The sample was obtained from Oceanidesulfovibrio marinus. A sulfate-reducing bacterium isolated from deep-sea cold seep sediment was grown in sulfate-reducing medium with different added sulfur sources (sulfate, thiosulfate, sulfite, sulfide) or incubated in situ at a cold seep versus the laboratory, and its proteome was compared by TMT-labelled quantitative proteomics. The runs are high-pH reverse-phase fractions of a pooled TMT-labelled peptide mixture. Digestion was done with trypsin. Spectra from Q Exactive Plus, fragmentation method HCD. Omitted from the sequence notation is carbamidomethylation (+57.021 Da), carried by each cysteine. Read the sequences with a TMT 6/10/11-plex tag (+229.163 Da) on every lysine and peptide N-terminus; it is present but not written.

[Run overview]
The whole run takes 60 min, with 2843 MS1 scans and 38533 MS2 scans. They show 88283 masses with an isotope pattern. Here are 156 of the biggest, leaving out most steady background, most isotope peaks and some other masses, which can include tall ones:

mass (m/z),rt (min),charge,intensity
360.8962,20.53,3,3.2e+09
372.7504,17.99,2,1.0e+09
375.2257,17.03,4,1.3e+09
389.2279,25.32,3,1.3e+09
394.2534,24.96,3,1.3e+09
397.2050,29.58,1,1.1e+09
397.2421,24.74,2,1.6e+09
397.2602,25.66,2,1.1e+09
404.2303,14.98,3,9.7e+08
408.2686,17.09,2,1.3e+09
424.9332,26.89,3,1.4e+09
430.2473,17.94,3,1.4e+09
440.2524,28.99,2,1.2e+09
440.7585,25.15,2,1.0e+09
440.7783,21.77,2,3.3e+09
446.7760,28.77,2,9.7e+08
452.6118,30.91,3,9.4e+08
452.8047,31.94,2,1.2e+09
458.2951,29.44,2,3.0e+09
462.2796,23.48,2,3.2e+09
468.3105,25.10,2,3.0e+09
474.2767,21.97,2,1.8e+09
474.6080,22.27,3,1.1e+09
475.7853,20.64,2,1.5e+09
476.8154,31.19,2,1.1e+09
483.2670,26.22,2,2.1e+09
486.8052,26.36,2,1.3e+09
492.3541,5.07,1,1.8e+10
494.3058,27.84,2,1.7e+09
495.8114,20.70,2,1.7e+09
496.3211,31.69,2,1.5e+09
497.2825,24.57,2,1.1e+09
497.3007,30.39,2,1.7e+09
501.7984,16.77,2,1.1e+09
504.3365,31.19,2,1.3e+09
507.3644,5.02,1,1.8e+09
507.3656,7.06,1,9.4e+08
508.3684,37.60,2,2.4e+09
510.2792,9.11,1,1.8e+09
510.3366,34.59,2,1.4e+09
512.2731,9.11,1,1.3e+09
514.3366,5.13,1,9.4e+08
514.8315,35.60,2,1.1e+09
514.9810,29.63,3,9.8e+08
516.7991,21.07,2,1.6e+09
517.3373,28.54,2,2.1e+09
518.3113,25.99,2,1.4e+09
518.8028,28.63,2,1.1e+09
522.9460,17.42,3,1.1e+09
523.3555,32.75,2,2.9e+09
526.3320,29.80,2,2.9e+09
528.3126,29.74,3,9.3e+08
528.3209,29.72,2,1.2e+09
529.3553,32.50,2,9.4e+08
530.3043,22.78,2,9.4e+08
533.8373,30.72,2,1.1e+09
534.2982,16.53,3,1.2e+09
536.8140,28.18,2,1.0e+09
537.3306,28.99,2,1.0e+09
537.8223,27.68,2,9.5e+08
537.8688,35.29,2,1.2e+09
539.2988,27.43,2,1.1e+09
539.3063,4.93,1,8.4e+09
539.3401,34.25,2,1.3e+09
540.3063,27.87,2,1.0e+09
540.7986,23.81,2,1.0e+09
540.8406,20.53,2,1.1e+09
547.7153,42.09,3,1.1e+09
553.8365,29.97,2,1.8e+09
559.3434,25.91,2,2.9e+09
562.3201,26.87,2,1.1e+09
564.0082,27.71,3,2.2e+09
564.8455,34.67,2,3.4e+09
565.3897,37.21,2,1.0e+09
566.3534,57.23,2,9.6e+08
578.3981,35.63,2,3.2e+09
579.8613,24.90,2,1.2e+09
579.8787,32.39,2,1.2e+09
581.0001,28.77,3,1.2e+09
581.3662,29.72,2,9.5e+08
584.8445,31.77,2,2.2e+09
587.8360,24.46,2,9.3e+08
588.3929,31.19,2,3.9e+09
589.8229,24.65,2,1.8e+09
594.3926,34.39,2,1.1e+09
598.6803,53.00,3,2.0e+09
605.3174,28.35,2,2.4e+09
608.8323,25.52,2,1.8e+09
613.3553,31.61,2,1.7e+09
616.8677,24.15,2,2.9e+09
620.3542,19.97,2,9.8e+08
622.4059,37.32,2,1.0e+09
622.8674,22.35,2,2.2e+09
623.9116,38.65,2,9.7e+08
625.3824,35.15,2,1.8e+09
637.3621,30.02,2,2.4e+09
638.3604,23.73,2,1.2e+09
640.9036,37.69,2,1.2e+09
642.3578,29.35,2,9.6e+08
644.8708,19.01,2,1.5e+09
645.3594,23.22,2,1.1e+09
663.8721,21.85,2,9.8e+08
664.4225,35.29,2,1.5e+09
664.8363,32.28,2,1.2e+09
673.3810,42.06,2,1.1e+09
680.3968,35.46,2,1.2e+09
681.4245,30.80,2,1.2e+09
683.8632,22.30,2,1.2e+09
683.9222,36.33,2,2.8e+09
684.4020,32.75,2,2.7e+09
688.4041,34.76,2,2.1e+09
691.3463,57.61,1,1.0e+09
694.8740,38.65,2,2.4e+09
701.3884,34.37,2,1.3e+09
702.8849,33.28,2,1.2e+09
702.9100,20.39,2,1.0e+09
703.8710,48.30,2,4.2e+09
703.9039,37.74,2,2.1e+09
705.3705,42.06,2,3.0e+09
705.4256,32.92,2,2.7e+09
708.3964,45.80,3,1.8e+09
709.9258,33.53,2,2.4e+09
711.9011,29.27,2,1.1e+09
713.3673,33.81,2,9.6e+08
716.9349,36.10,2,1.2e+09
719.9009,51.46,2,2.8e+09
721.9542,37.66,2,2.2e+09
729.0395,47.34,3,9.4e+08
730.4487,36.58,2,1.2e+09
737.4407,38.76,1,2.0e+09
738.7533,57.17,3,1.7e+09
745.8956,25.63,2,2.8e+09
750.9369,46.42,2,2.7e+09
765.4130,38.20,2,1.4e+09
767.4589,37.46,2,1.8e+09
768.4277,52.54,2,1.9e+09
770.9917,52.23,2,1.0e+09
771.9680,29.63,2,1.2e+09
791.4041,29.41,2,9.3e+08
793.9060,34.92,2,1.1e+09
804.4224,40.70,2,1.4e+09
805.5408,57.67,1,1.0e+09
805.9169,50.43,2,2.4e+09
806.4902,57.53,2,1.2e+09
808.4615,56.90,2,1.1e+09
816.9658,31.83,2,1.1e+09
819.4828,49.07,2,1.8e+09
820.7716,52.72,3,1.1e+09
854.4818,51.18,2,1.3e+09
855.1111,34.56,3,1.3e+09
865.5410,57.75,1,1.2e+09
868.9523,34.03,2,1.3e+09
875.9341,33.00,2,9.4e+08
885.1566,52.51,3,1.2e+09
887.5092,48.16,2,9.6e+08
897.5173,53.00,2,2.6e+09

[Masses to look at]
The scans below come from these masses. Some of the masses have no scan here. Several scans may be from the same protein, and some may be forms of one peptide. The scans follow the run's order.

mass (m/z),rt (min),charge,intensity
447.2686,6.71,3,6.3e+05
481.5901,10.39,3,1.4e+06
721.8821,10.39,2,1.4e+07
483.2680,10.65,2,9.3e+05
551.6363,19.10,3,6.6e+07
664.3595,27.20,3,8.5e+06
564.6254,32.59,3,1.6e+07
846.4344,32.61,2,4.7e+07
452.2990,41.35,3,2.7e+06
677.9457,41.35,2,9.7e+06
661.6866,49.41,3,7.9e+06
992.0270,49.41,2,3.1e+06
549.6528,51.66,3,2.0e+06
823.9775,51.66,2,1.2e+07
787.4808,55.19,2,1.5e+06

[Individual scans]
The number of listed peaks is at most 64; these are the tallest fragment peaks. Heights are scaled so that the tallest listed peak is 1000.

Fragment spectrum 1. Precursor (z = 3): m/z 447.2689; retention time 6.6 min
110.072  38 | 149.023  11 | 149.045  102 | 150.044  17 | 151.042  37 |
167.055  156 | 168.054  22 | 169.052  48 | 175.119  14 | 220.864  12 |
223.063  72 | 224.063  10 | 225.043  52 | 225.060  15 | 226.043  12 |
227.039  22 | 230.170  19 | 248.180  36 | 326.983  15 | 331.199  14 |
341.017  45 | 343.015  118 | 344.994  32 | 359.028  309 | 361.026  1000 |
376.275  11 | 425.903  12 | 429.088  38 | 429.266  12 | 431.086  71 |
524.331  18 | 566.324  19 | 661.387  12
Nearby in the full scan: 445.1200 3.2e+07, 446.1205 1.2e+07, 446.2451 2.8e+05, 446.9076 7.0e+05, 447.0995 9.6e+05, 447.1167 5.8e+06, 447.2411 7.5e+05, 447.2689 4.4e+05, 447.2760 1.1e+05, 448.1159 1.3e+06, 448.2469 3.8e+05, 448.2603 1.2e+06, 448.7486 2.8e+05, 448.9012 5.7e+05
Interpretation: AQHIHHVIR
Est. probability: 80%
Protein: Thymidylate kinase (tmk, A0ABX6NF78), if the peptide is right
Matched peaks: 175.119 -> y1 +R; 524.331 -> y4 +HVI; 661.387 -> y5 +H; 331.199 -> y5++; 429.266 -> b2 +AQ; 566.324 -> b3 +H; 110.072 -> immonium H; 230.170 -> tag ion

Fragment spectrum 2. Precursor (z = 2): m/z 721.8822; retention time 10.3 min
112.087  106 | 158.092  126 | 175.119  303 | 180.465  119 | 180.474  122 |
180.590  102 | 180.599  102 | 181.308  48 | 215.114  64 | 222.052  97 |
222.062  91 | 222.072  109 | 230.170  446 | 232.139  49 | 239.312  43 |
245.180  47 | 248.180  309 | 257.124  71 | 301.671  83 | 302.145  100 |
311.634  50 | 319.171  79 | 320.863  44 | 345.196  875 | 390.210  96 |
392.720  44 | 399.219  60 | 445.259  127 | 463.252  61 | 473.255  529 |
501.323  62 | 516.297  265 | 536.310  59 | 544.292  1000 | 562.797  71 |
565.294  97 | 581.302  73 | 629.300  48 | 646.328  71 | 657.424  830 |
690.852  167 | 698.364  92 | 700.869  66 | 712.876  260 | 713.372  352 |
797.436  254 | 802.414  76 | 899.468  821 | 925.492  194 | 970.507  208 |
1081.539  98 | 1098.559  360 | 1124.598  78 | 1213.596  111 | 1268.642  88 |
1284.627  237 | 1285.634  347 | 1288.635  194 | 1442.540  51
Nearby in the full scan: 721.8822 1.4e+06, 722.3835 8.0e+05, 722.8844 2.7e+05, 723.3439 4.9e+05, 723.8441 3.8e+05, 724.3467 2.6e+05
Interpretation: DQAPGVQQASGR
Est. probability: 99%
Protein: PAS domain-containing protein (E8L03_13210, A0ABX6NJL0)
Matched peaks: 175.119 -> y1 +R; 232.139 -> y2 +G; 319.171 -> y3 +S; 390.210 -> y4 +A; 646.328 -> y6 +QQ; 802.414 -> y8 +GV; 899.468 -> y9 +P; 970.507 -> y10 +A; 1098.559 -> y11 +Q; 345.196 -> b1 +D; 473.255 -> b2 +Q; 544.292 -> b3 +A; 698.364 -> b5 +PG; 797.436 -> b6 +V; 925.492 -> b7 +Q; 1124.598 -> b9 +QA; 1268.642 -> b11 +SG; 158.092 -> y1-NH3; 215.114 -> y2-NH3; 302.145 -> y3-NH3; 629.300 -> y6-NH3; 1081.539 -> y11-NH3; 445.259 -> a2; 516.297 -> a3; 712.876 -> prec-H2O++; 713.372 -> prec-NH3++; 257.124 -> internal QQ; 581.302 -> internal PGVQQA; 112.087 -> immonium R-NH3; 230.170 -> tag ion

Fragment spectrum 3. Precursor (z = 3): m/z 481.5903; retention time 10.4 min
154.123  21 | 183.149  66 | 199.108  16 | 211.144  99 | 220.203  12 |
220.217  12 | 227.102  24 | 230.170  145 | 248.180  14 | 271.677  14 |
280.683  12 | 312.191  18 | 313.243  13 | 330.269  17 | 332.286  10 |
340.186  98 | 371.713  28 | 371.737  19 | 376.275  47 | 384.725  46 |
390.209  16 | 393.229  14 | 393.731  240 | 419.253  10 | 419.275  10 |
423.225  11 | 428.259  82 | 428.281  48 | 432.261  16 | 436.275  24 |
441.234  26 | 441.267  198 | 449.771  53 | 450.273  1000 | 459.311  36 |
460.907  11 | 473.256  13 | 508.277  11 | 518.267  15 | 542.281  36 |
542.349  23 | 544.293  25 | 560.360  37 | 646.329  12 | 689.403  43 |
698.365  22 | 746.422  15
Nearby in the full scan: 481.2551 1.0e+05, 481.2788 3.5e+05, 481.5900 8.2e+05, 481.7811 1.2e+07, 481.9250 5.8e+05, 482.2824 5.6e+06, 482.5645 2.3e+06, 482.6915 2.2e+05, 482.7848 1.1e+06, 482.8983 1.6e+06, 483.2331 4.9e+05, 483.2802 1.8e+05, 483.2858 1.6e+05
Same neutral mass as scan 2, in a different charge state and at about the same time. Recurring here: scan 2's b2, b3, b5, y4 and y6.
Interpretation: DQAPGVQQASGR
Est. probability: 85%
Protein: PAS domain-containing protein (E8L03_13210, A0ABX6NJL0)
Matched peaks: 390.209 -> y4; 518.267 -> y5 +Q; 646.329 -> y6 +Q; 473.256 -> b2 +DQ; 544.293 -> b3 +A; 698.365 -> b5 +PG; 441.234 -> y9-H2O++; 230.170 -> tag ion

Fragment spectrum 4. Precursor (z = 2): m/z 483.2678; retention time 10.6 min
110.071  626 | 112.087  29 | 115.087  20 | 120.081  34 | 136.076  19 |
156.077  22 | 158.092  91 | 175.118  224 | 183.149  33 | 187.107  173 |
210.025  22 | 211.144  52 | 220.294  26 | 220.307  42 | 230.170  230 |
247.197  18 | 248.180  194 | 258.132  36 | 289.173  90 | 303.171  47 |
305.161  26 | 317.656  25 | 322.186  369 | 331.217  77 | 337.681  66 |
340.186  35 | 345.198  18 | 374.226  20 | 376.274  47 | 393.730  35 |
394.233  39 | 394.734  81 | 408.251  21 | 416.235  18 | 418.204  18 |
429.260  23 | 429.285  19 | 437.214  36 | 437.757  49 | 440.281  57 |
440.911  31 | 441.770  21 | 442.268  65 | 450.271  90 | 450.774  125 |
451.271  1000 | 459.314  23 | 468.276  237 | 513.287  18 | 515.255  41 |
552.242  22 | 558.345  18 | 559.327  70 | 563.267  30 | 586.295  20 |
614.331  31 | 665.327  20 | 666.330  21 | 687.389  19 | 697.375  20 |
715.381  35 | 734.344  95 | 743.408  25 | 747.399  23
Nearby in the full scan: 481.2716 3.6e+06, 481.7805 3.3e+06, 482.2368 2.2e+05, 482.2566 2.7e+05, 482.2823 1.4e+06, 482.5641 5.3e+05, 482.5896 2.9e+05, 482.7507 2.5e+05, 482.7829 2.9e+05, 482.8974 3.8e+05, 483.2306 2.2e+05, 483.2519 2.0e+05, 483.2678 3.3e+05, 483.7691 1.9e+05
Interpretation: unknown

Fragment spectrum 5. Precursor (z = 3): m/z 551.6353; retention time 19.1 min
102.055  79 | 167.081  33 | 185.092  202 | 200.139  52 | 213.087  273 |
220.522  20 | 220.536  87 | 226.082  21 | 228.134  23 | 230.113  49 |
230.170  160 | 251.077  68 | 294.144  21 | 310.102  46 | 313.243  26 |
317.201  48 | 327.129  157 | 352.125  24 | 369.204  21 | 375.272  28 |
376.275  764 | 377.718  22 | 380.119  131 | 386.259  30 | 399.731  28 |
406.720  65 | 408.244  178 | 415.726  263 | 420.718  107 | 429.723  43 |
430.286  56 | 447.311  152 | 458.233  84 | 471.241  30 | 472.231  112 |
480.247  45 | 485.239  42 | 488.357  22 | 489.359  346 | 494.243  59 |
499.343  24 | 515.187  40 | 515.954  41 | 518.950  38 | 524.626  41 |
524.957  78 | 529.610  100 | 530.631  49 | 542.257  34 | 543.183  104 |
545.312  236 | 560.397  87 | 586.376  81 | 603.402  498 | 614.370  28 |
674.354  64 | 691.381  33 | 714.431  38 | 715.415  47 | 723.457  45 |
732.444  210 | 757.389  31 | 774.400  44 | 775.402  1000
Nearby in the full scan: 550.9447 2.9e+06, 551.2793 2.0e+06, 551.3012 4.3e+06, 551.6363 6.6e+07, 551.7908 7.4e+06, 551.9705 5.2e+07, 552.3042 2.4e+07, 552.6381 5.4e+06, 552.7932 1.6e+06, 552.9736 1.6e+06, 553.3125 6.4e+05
Interpretation: unassigned

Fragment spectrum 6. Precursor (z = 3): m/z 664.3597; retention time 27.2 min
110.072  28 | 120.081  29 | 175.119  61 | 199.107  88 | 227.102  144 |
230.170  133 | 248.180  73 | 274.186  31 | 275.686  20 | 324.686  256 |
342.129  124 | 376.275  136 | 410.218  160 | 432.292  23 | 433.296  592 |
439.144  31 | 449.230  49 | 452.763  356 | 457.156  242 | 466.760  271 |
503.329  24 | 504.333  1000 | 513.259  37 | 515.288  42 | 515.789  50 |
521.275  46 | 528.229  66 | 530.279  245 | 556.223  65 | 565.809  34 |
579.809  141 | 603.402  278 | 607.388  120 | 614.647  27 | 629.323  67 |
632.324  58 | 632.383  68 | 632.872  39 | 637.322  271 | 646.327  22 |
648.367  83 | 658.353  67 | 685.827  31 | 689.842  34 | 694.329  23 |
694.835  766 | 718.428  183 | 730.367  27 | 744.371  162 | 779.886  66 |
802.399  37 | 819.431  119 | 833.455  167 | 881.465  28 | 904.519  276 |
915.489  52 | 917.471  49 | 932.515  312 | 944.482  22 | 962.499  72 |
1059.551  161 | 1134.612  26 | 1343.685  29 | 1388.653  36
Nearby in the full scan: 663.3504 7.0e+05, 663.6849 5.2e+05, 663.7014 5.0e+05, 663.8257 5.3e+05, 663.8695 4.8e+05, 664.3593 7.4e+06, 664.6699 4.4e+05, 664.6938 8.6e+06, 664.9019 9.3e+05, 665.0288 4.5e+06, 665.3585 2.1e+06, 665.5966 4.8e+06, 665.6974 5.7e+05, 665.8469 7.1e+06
Interpretation: RFDGGGIPEDDVAGK
Est. probability: 99%
Protein: Response regulator (E8L03_15860, A0ABX6NL02)
Matched peaks: 376.275 -> y1 +K; 433.296 -> y2 +G; 504.333 -> y3 +A; 603.402 -> y4 +V; 718.428 -> y5 +D; 833.455 -> y6 +D; 962.499 -> y7 +E; 1059.551 -> y8 +P; 530.279 -> y8++; 648.367 -> b3 +RFD; 324.686 -> b3++; 819.431 -> b6 +GGG; 410.218 -> b6++; 932.515 -> b7 +I; 466.760 -> b7++; 515.288 -> b8++ +P; 579.809 -> b9++ +E; 637.322 -> b10++ +D; 1388.653 -> b11 +D; 694.835 -> b11++; 744.371 -> b12++ +V; 779.886 -> b13++ +A; 944.482 -> y7-H2O; 521.275 -> y8-H2O++; 802.399 -> b6-NH3; 915.489 -> b7-NH3; 685.827 -> b11-H2O++; 904.519 -> a7; 658.353 -> prec-H2O+++; 199.107 -> internal PE-CO; 227.102 -> internal PE; 342.129 -> internal PED; 457.156 -> internal PEDD; 556.223 -> internal PEDDV; 120.081 -> immonium F; 230.170 -> tag ion; 515.789 -> b8++ iso1

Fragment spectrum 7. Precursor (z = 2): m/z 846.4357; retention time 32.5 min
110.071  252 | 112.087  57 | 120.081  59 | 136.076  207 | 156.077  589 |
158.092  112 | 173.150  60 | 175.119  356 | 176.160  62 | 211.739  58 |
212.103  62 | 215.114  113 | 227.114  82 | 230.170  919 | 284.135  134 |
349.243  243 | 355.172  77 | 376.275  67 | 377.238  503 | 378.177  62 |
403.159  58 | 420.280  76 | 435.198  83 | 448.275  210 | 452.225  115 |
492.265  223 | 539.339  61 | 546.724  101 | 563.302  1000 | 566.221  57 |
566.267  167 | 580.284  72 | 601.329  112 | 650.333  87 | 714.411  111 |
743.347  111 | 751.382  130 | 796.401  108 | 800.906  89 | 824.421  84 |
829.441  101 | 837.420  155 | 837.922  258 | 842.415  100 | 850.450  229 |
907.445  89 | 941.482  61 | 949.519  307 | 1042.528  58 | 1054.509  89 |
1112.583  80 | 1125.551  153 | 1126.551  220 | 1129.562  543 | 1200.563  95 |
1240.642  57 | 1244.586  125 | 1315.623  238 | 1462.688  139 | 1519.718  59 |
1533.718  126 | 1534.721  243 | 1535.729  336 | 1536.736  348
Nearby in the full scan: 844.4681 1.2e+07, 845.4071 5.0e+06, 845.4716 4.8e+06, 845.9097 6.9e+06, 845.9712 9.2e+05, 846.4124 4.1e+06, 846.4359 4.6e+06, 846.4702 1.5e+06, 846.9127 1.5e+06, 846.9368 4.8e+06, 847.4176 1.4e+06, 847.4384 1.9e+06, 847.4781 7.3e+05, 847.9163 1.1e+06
Interpretation: FADSTVVYQGYGR
Est. probability: 99%
Protein: Thymidylate kinase (tmk, A0ABX6NF78)
Matched peaks: 175.119 -> y1 +R; 452.225 -> y4 +GYG; 580.284 -> y5 +Q; 743.347 -> y6 +Y; 842.415 -> y7 +V; 941.482 -> y8 +V; 1042.528 -> y9 +T; 1129.562 -> y10 +S; 1244.586 -> y11 +D; 1315.623 -> y12 +A; 377.238 -> b1 +F; 448.275 -> b2 +A; 563.302 -> b3 +D; 650.333 -> b4 +S; 751.382 -> b5 +T; 850.450 -> b6 +V; 949.519 -> b7 +V; 1112.583 -> b8 +Y; 1240.642 -> b9 +Q; 158.092 -> y1-NH3; 215.114 -> y2-NH3; 378.177 -> y3-NH3; 435.198 -> y4-NH3; 349.243 -> a1; 420.280 -> a2; 837.420 -> prec-H2O++; 837.922 -> prec-NH3++; 112.087 -> immonium R-NH3; 120.081 -> immonium F; 136.076 -> immonium Y; 230.170 -> tag ion

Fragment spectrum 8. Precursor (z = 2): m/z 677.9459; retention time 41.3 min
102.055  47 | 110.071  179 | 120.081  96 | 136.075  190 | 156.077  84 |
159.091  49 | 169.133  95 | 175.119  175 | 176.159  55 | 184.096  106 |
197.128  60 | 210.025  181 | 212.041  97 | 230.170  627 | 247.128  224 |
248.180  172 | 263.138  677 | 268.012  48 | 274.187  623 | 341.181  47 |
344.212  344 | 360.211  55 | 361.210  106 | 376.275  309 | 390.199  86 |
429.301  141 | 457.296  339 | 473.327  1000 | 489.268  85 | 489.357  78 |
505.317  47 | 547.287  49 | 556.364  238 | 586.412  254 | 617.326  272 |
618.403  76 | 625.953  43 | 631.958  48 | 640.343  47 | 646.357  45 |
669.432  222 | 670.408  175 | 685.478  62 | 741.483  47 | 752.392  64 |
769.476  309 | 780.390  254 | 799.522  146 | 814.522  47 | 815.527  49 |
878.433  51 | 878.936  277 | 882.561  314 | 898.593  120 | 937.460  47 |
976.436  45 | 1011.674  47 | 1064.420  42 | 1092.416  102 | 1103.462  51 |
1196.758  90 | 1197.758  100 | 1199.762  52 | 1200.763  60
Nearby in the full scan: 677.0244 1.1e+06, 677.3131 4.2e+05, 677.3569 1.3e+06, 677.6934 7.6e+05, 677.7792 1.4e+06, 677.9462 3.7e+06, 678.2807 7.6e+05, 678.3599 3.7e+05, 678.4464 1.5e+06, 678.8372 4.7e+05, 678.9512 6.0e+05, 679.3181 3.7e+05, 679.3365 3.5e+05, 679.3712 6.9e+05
Interpretation: NIVNVLPK
Est. probability: 99%
Protein: PAS domain-containing protein (E8L03_13210, A0ABX6NJL0)
Matched peaks: 376.275 -> y1 +K; 473.327 -> y2 +P; 586.412 -> y3 +L; 685.478 -> y4 +V; 799.522 -> y5 +N; 898.593 -> y6 +V; 1011.674 -> y7 +I; 344.212 -> b1 +N; 457.296 -> b2 +I; 556.364 -> b3 +V; 670.408 -> b4 +N; 769.476 -> b5 +V; 882.561 -> b6 +L; 429.301 -> a2; 741.483 -> a5; 669.432 -> prec-NH3++; 230.170 -> tag ion

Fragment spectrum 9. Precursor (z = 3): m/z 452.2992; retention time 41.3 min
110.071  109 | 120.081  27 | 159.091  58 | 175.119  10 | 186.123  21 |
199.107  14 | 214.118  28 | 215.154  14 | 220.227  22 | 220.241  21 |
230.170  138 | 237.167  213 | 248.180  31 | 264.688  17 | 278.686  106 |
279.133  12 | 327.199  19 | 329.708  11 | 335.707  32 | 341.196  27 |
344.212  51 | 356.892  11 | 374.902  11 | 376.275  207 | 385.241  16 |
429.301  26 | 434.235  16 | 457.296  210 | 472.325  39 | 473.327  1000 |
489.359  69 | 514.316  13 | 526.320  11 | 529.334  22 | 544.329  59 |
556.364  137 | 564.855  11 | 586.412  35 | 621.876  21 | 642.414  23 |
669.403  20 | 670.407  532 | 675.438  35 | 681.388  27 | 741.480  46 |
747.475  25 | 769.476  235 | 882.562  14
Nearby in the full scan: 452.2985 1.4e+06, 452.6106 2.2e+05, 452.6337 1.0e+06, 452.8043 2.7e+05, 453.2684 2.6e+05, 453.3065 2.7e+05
The same neutral mass as scan 8, in a different charge state and at about the same time. Shared peaks include scan 8's b2, b3, b4, b5, b6, y1, y2 and y3.
Interpretation: NIVNVLPK
Est. probability: 99%
Protein: PAS domain-containing protein (E8L03_13210, A0ABX6NJL0)
Matched peaks: 376.275 -> y1 +K; 473.327 -> y2 +P; 237.167 -> y2++; 586.412 -> y3 +L; 344.212 -> b1 +N; 457.296 -> b2 +I; 556.364 -> b3 +V; 670.407 -> b4 +N; 769.476 -> b5 +V; 882.562 -> b6 +L; 429.301 -> a2; 642.414 -> a4; 741.480 -> a5; 186.123 -> internal VN-CO; 214.118 -> internal VN; 327.199 -> internal IVN; 230.170 -> tag ion

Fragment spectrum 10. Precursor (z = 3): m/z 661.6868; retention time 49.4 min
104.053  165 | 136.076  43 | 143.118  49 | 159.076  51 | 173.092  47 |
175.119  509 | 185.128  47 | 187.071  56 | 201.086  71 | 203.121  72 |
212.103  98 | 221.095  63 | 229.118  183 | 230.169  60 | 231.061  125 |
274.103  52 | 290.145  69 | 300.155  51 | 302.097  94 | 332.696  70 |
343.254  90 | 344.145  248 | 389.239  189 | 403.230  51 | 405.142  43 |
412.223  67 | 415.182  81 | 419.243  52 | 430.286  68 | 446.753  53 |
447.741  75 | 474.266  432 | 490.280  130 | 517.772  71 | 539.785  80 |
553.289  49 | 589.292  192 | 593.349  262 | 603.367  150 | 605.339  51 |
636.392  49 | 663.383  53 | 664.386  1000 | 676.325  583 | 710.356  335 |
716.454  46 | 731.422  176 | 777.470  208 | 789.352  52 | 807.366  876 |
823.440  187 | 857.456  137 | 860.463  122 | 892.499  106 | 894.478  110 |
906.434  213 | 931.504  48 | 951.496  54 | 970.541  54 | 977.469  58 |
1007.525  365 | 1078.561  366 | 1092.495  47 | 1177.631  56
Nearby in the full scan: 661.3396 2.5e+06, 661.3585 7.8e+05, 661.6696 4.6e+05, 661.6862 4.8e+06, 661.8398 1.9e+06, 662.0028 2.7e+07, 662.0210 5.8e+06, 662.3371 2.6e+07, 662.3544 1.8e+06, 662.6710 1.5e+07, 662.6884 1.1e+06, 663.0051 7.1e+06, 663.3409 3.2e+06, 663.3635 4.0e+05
Interpretation: YTTDIAGTAEAGLAMIR
Est. probability: 99%
Protein: Response regulator (E8L03_15860, A0ABX6NL02)
Matched peaks: 175.119 -> y1 +R; 419.243 -> y3 +MI; 490.280 -> y4 +A; 603.367 -> y5 +L; 731.422 -> y7 +AG; 860.463 -> y8 +E; 931.504 -> y9 +A; 710.356 -> b4; 823.440 -> b5 +I; 894.478 -> b6 +A; 951.496 -> b7 +G; 300.155 -> internal DIA; 104.053 -> immonium M; 136.076 -> immonium Y; 230.169 -> tag ion
Likely also present: ISYALDDAVMSDALDR, charge 3, m/z 662.00; its peaks: 290.145 -> y2; 403.230 -> y3; 430.286 -> b2; 474.266 -> y4; 589.292 -> y5; 593.349 -> b3; 664.386 -> b4; 676.325 -> y6; 777.470 -> b5; 807.366 -> y7; 892.499 -> b6; 906.434 -> y8; 977.469 -> y9; 1007.525 -> b7; 1078.561 -> b8; 1092.495 -> y10; 1177.631 -> b9

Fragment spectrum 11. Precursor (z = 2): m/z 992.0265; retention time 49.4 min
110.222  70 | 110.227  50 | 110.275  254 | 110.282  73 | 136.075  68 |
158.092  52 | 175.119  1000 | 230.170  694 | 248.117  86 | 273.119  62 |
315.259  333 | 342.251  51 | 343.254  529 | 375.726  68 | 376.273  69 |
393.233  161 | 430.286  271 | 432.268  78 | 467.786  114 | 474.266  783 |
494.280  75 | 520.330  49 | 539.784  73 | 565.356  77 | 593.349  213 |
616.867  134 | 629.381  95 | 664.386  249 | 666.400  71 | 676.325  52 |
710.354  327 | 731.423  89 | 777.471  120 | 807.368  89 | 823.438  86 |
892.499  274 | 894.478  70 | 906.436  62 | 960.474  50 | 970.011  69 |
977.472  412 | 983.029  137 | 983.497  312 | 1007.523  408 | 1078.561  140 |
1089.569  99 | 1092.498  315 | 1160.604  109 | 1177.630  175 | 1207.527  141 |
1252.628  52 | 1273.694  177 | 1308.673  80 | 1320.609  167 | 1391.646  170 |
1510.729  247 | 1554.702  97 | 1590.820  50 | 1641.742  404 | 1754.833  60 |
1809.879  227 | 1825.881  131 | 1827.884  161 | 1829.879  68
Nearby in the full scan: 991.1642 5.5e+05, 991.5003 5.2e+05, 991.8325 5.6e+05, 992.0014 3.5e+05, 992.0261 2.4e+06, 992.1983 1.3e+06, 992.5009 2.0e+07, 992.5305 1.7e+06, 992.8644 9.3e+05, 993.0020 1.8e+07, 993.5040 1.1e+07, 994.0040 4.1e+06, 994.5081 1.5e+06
Same neutral mass as scan 10, at another charge and at about the same time. Shared peaks include that scan's b4, b5, b6, y1 and y7.
Interpretation: YTTDIAGTAEAGLAMIR
Est. probability: 90%
Protein: Response regulator (E8L03_15860, A0ABX6NL02)
Matched peaks: 175.119 -> y1 +R; 731.423 -> y7; 1089.569 -> y11; 1160.604 -> y12 +A; 1273.694 -> y13 +I; 1590.820 -> y16 +TTD; 393.233 -> b1 +Y; 494.280 -> b2 +T; 710.354 -> b4 +TD; 823.438 -> b5 +I; 894.478 -> b6 +A; 1252.628 -> b10; 158.092 -> y1-NH3; 983.029 -> prec-H2O++; 136.075 -> immonium Y; 230.170 -> tag ion
Likely also present: ISYALDDAVMSDALDR, charge 2, m/z 992.50; its peaks: 430.286 -> b2; 474.266 -> y4; 593.349 -> b3; 664.386 -> b4; 676.325 -> y6; 777.471 -> b5; 807.368 -> y7; 892.499 -> b6; 906.436 -> y8; 977.472 -> y9; 1007.523 -> b7; 1078.561 -> b8; 1092.498 -> y10; 1177.630 -> b9; 1207.527 -> y11; 1308.673 -> b10; 1320.609 -> y12; 1391.646 -> y13; 1510.729 -> b12; 1554.702 -> y14; 1641.742 -> y15; 1809.879 -> b15

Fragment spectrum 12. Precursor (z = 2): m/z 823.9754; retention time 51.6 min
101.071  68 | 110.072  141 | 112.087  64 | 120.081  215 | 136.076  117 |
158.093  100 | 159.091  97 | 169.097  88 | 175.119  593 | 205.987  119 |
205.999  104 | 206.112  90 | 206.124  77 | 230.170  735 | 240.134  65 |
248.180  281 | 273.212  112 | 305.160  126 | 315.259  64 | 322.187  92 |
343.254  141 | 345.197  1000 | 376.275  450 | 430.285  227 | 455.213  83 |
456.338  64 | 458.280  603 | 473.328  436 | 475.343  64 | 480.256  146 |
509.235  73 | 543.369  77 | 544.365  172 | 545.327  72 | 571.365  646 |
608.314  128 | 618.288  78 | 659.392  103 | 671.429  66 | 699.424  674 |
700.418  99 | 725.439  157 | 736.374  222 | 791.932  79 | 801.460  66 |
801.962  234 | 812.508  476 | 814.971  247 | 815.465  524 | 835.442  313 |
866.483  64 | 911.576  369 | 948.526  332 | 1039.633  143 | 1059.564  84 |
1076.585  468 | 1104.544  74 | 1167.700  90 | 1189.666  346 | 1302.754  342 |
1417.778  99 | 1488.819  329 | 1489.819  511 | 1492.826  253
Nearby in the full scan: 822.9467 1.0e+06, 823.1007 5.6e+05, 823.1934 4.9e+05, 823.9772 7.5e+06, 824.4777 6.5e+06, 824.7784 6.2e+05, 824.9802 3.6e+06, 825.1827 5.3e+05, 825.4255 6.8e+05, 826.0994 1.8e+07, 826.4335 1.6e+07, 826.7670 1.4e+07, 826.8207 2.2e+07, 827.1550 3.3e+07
Interpretation: DLLQIVQQGTFR
Est. probability: 99%
Protein: PAS domain-containing protein (E8L03_13210, A0ABX6NJL0)
Matched peaks: 175.119 -> y1 +R; 322.187 -> y2 +F; 480.256 -> y4 +GT; 608.314 -> y5 +Q; 736.374 -> y6 +Q; 835.442 -> y7 +V; 948.526 -> y8 +I; 1076.585 -> y9 +Q; 1189.666 -> y10 +L; 1302.754 -> y11 +L; 345.197 -> b1 +D; 458.280 -> b2 +L; 571.365 -> b3 +L; 699.424 -> b4 +Q; 812.508 -> b5 +I; 911.576 -> b6 +V; 1039.633 -> b7 +Q; 1167.700 -> b8 +Q; 158.093 -> y1-NH3; 305.160 -> y2-NH3; 1059.564 -> y9-NH3; 430.285 -> a2; 543.369 -> a3; 671.429 -> a4; 814.971 -> prec-H2O++; 815.465 -> prec-NH3++; 101.071 -> immonium Q; 112.087 -> immonium R-NH3; 120.081 -> immonium F; 230.170 -> tag ion

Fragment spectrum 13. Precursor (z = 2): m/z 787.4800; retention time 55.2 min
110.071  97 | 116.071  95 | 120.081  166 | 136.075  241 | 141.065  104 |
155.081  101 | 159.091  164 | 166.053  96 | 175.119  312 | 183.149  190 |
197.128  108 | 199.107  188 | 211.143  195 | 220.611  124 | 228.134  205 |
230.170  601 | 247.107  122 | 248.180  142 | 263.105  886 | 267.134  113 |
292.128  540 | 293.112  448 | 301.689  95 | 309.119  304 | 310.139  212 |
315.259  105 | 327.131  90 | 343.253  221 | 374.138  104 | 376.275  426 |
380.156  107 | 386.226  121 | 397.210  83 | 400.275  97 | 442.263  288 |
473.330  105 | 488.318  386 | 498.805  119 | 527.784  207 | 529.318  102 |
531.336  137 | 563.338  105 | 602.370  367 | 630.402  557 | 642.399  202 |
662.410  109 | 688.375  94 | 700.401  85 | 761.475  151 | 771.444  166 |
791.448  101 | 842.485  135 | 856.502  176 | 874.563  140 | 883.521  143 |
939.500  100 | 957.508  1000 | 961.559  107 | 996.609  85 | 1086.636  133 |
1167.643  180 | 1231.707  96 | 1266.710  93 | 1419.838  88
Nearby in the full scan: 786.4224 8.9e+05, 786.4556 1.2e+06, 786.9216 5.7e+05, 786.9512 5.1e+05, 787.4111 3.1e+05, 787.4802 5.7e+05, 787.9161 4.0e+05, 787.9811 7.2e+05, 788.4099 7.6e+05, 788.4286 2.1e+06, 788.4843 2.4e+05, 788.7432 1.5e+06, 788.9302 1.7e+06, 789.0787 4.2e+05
Interpretation: LGYVVLPDSILR
Est. probability: 99%
Protein: Response regulator (E8L03_15860, A0ABX6NL02)
Matched peaks: 175.119 -> y1 +R; 488.318 -> y4 +SIL; 700.401 -> y6 +PD; 1231.707 -> y11; 343.253 -> b1 +L; 400.275 -> b2 +G; 563.338 -> b3 +Y; 662.410 -> b4 +V; 761.475 -> b5 +V; 874.563 -> b6 +L; 1086.636 -> b8 +PD; 315.259 -> a1; 136.075 -> immonium Y; 230.170 -> tag ion

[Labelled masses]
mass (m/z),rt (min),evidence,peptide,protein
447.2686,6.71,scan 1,AQHIHHVIR (uncertain),"tmk, if the peptide is right"
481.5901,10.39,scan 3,DQAPGVQQASGR,PAS domain-containing protein (A0ABX6NJL0)
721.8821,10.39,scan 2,DQAPGVQQASGR,PAS domain-containing protein (A0ABX6NJL0)
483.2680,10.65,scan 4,unlabelled,-
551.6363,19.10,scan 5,unlabelled,-
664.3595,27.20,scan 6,RFDGGGIPEDDVAGK,Response regulator (A0ABX6NL02)
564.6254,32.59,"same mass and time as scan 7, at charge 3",FADSTVVYQGYGR,tmk
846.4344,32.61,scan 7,FADSTVVYQGYGR,tmk
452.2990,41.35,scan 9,NIVNVLPK,PAS domain-containing protein (A0ABX6NJL0)
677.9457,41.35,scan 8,NIVNVLPK,PAS domain-containing protein (A0ABX6NJL0)
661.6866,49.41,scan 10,YTTDIAGTAEAGLAMIR,Response regulator (A0ABX6NL02)
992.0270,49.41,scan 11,YTTDIAGTAEAGLAMIR,Response regulator (A0ABX6NL02)
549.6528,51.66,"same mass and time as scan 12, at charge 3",DLLQIVQQGTFR,PAS domain-containing protein (A0ABX6NJL0)
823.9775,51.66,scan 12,DLLQIVQQGTFR,PAS domain-containing protein (A0ABX6NJL0)
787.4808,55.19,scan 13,LGYVVLPDSILR,Response regulator (A0ABX6NL02)

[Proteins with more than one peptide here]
- Scans 2, 3, 8, 9 and 12: 3 peptides of PAS domain-containing protein (E8L03_13210, A0ABX6NJL0). These scans cover residues 48-55, 291-302 and 412-423 of its 477 residues.
- Scans 6, 10, 11 and 13: 3 peptides of Response regulator (E8L03_15860, A0ABX6NL02). These scans cover residues 27-43, 190-201 and 247-261 of its 406 residues.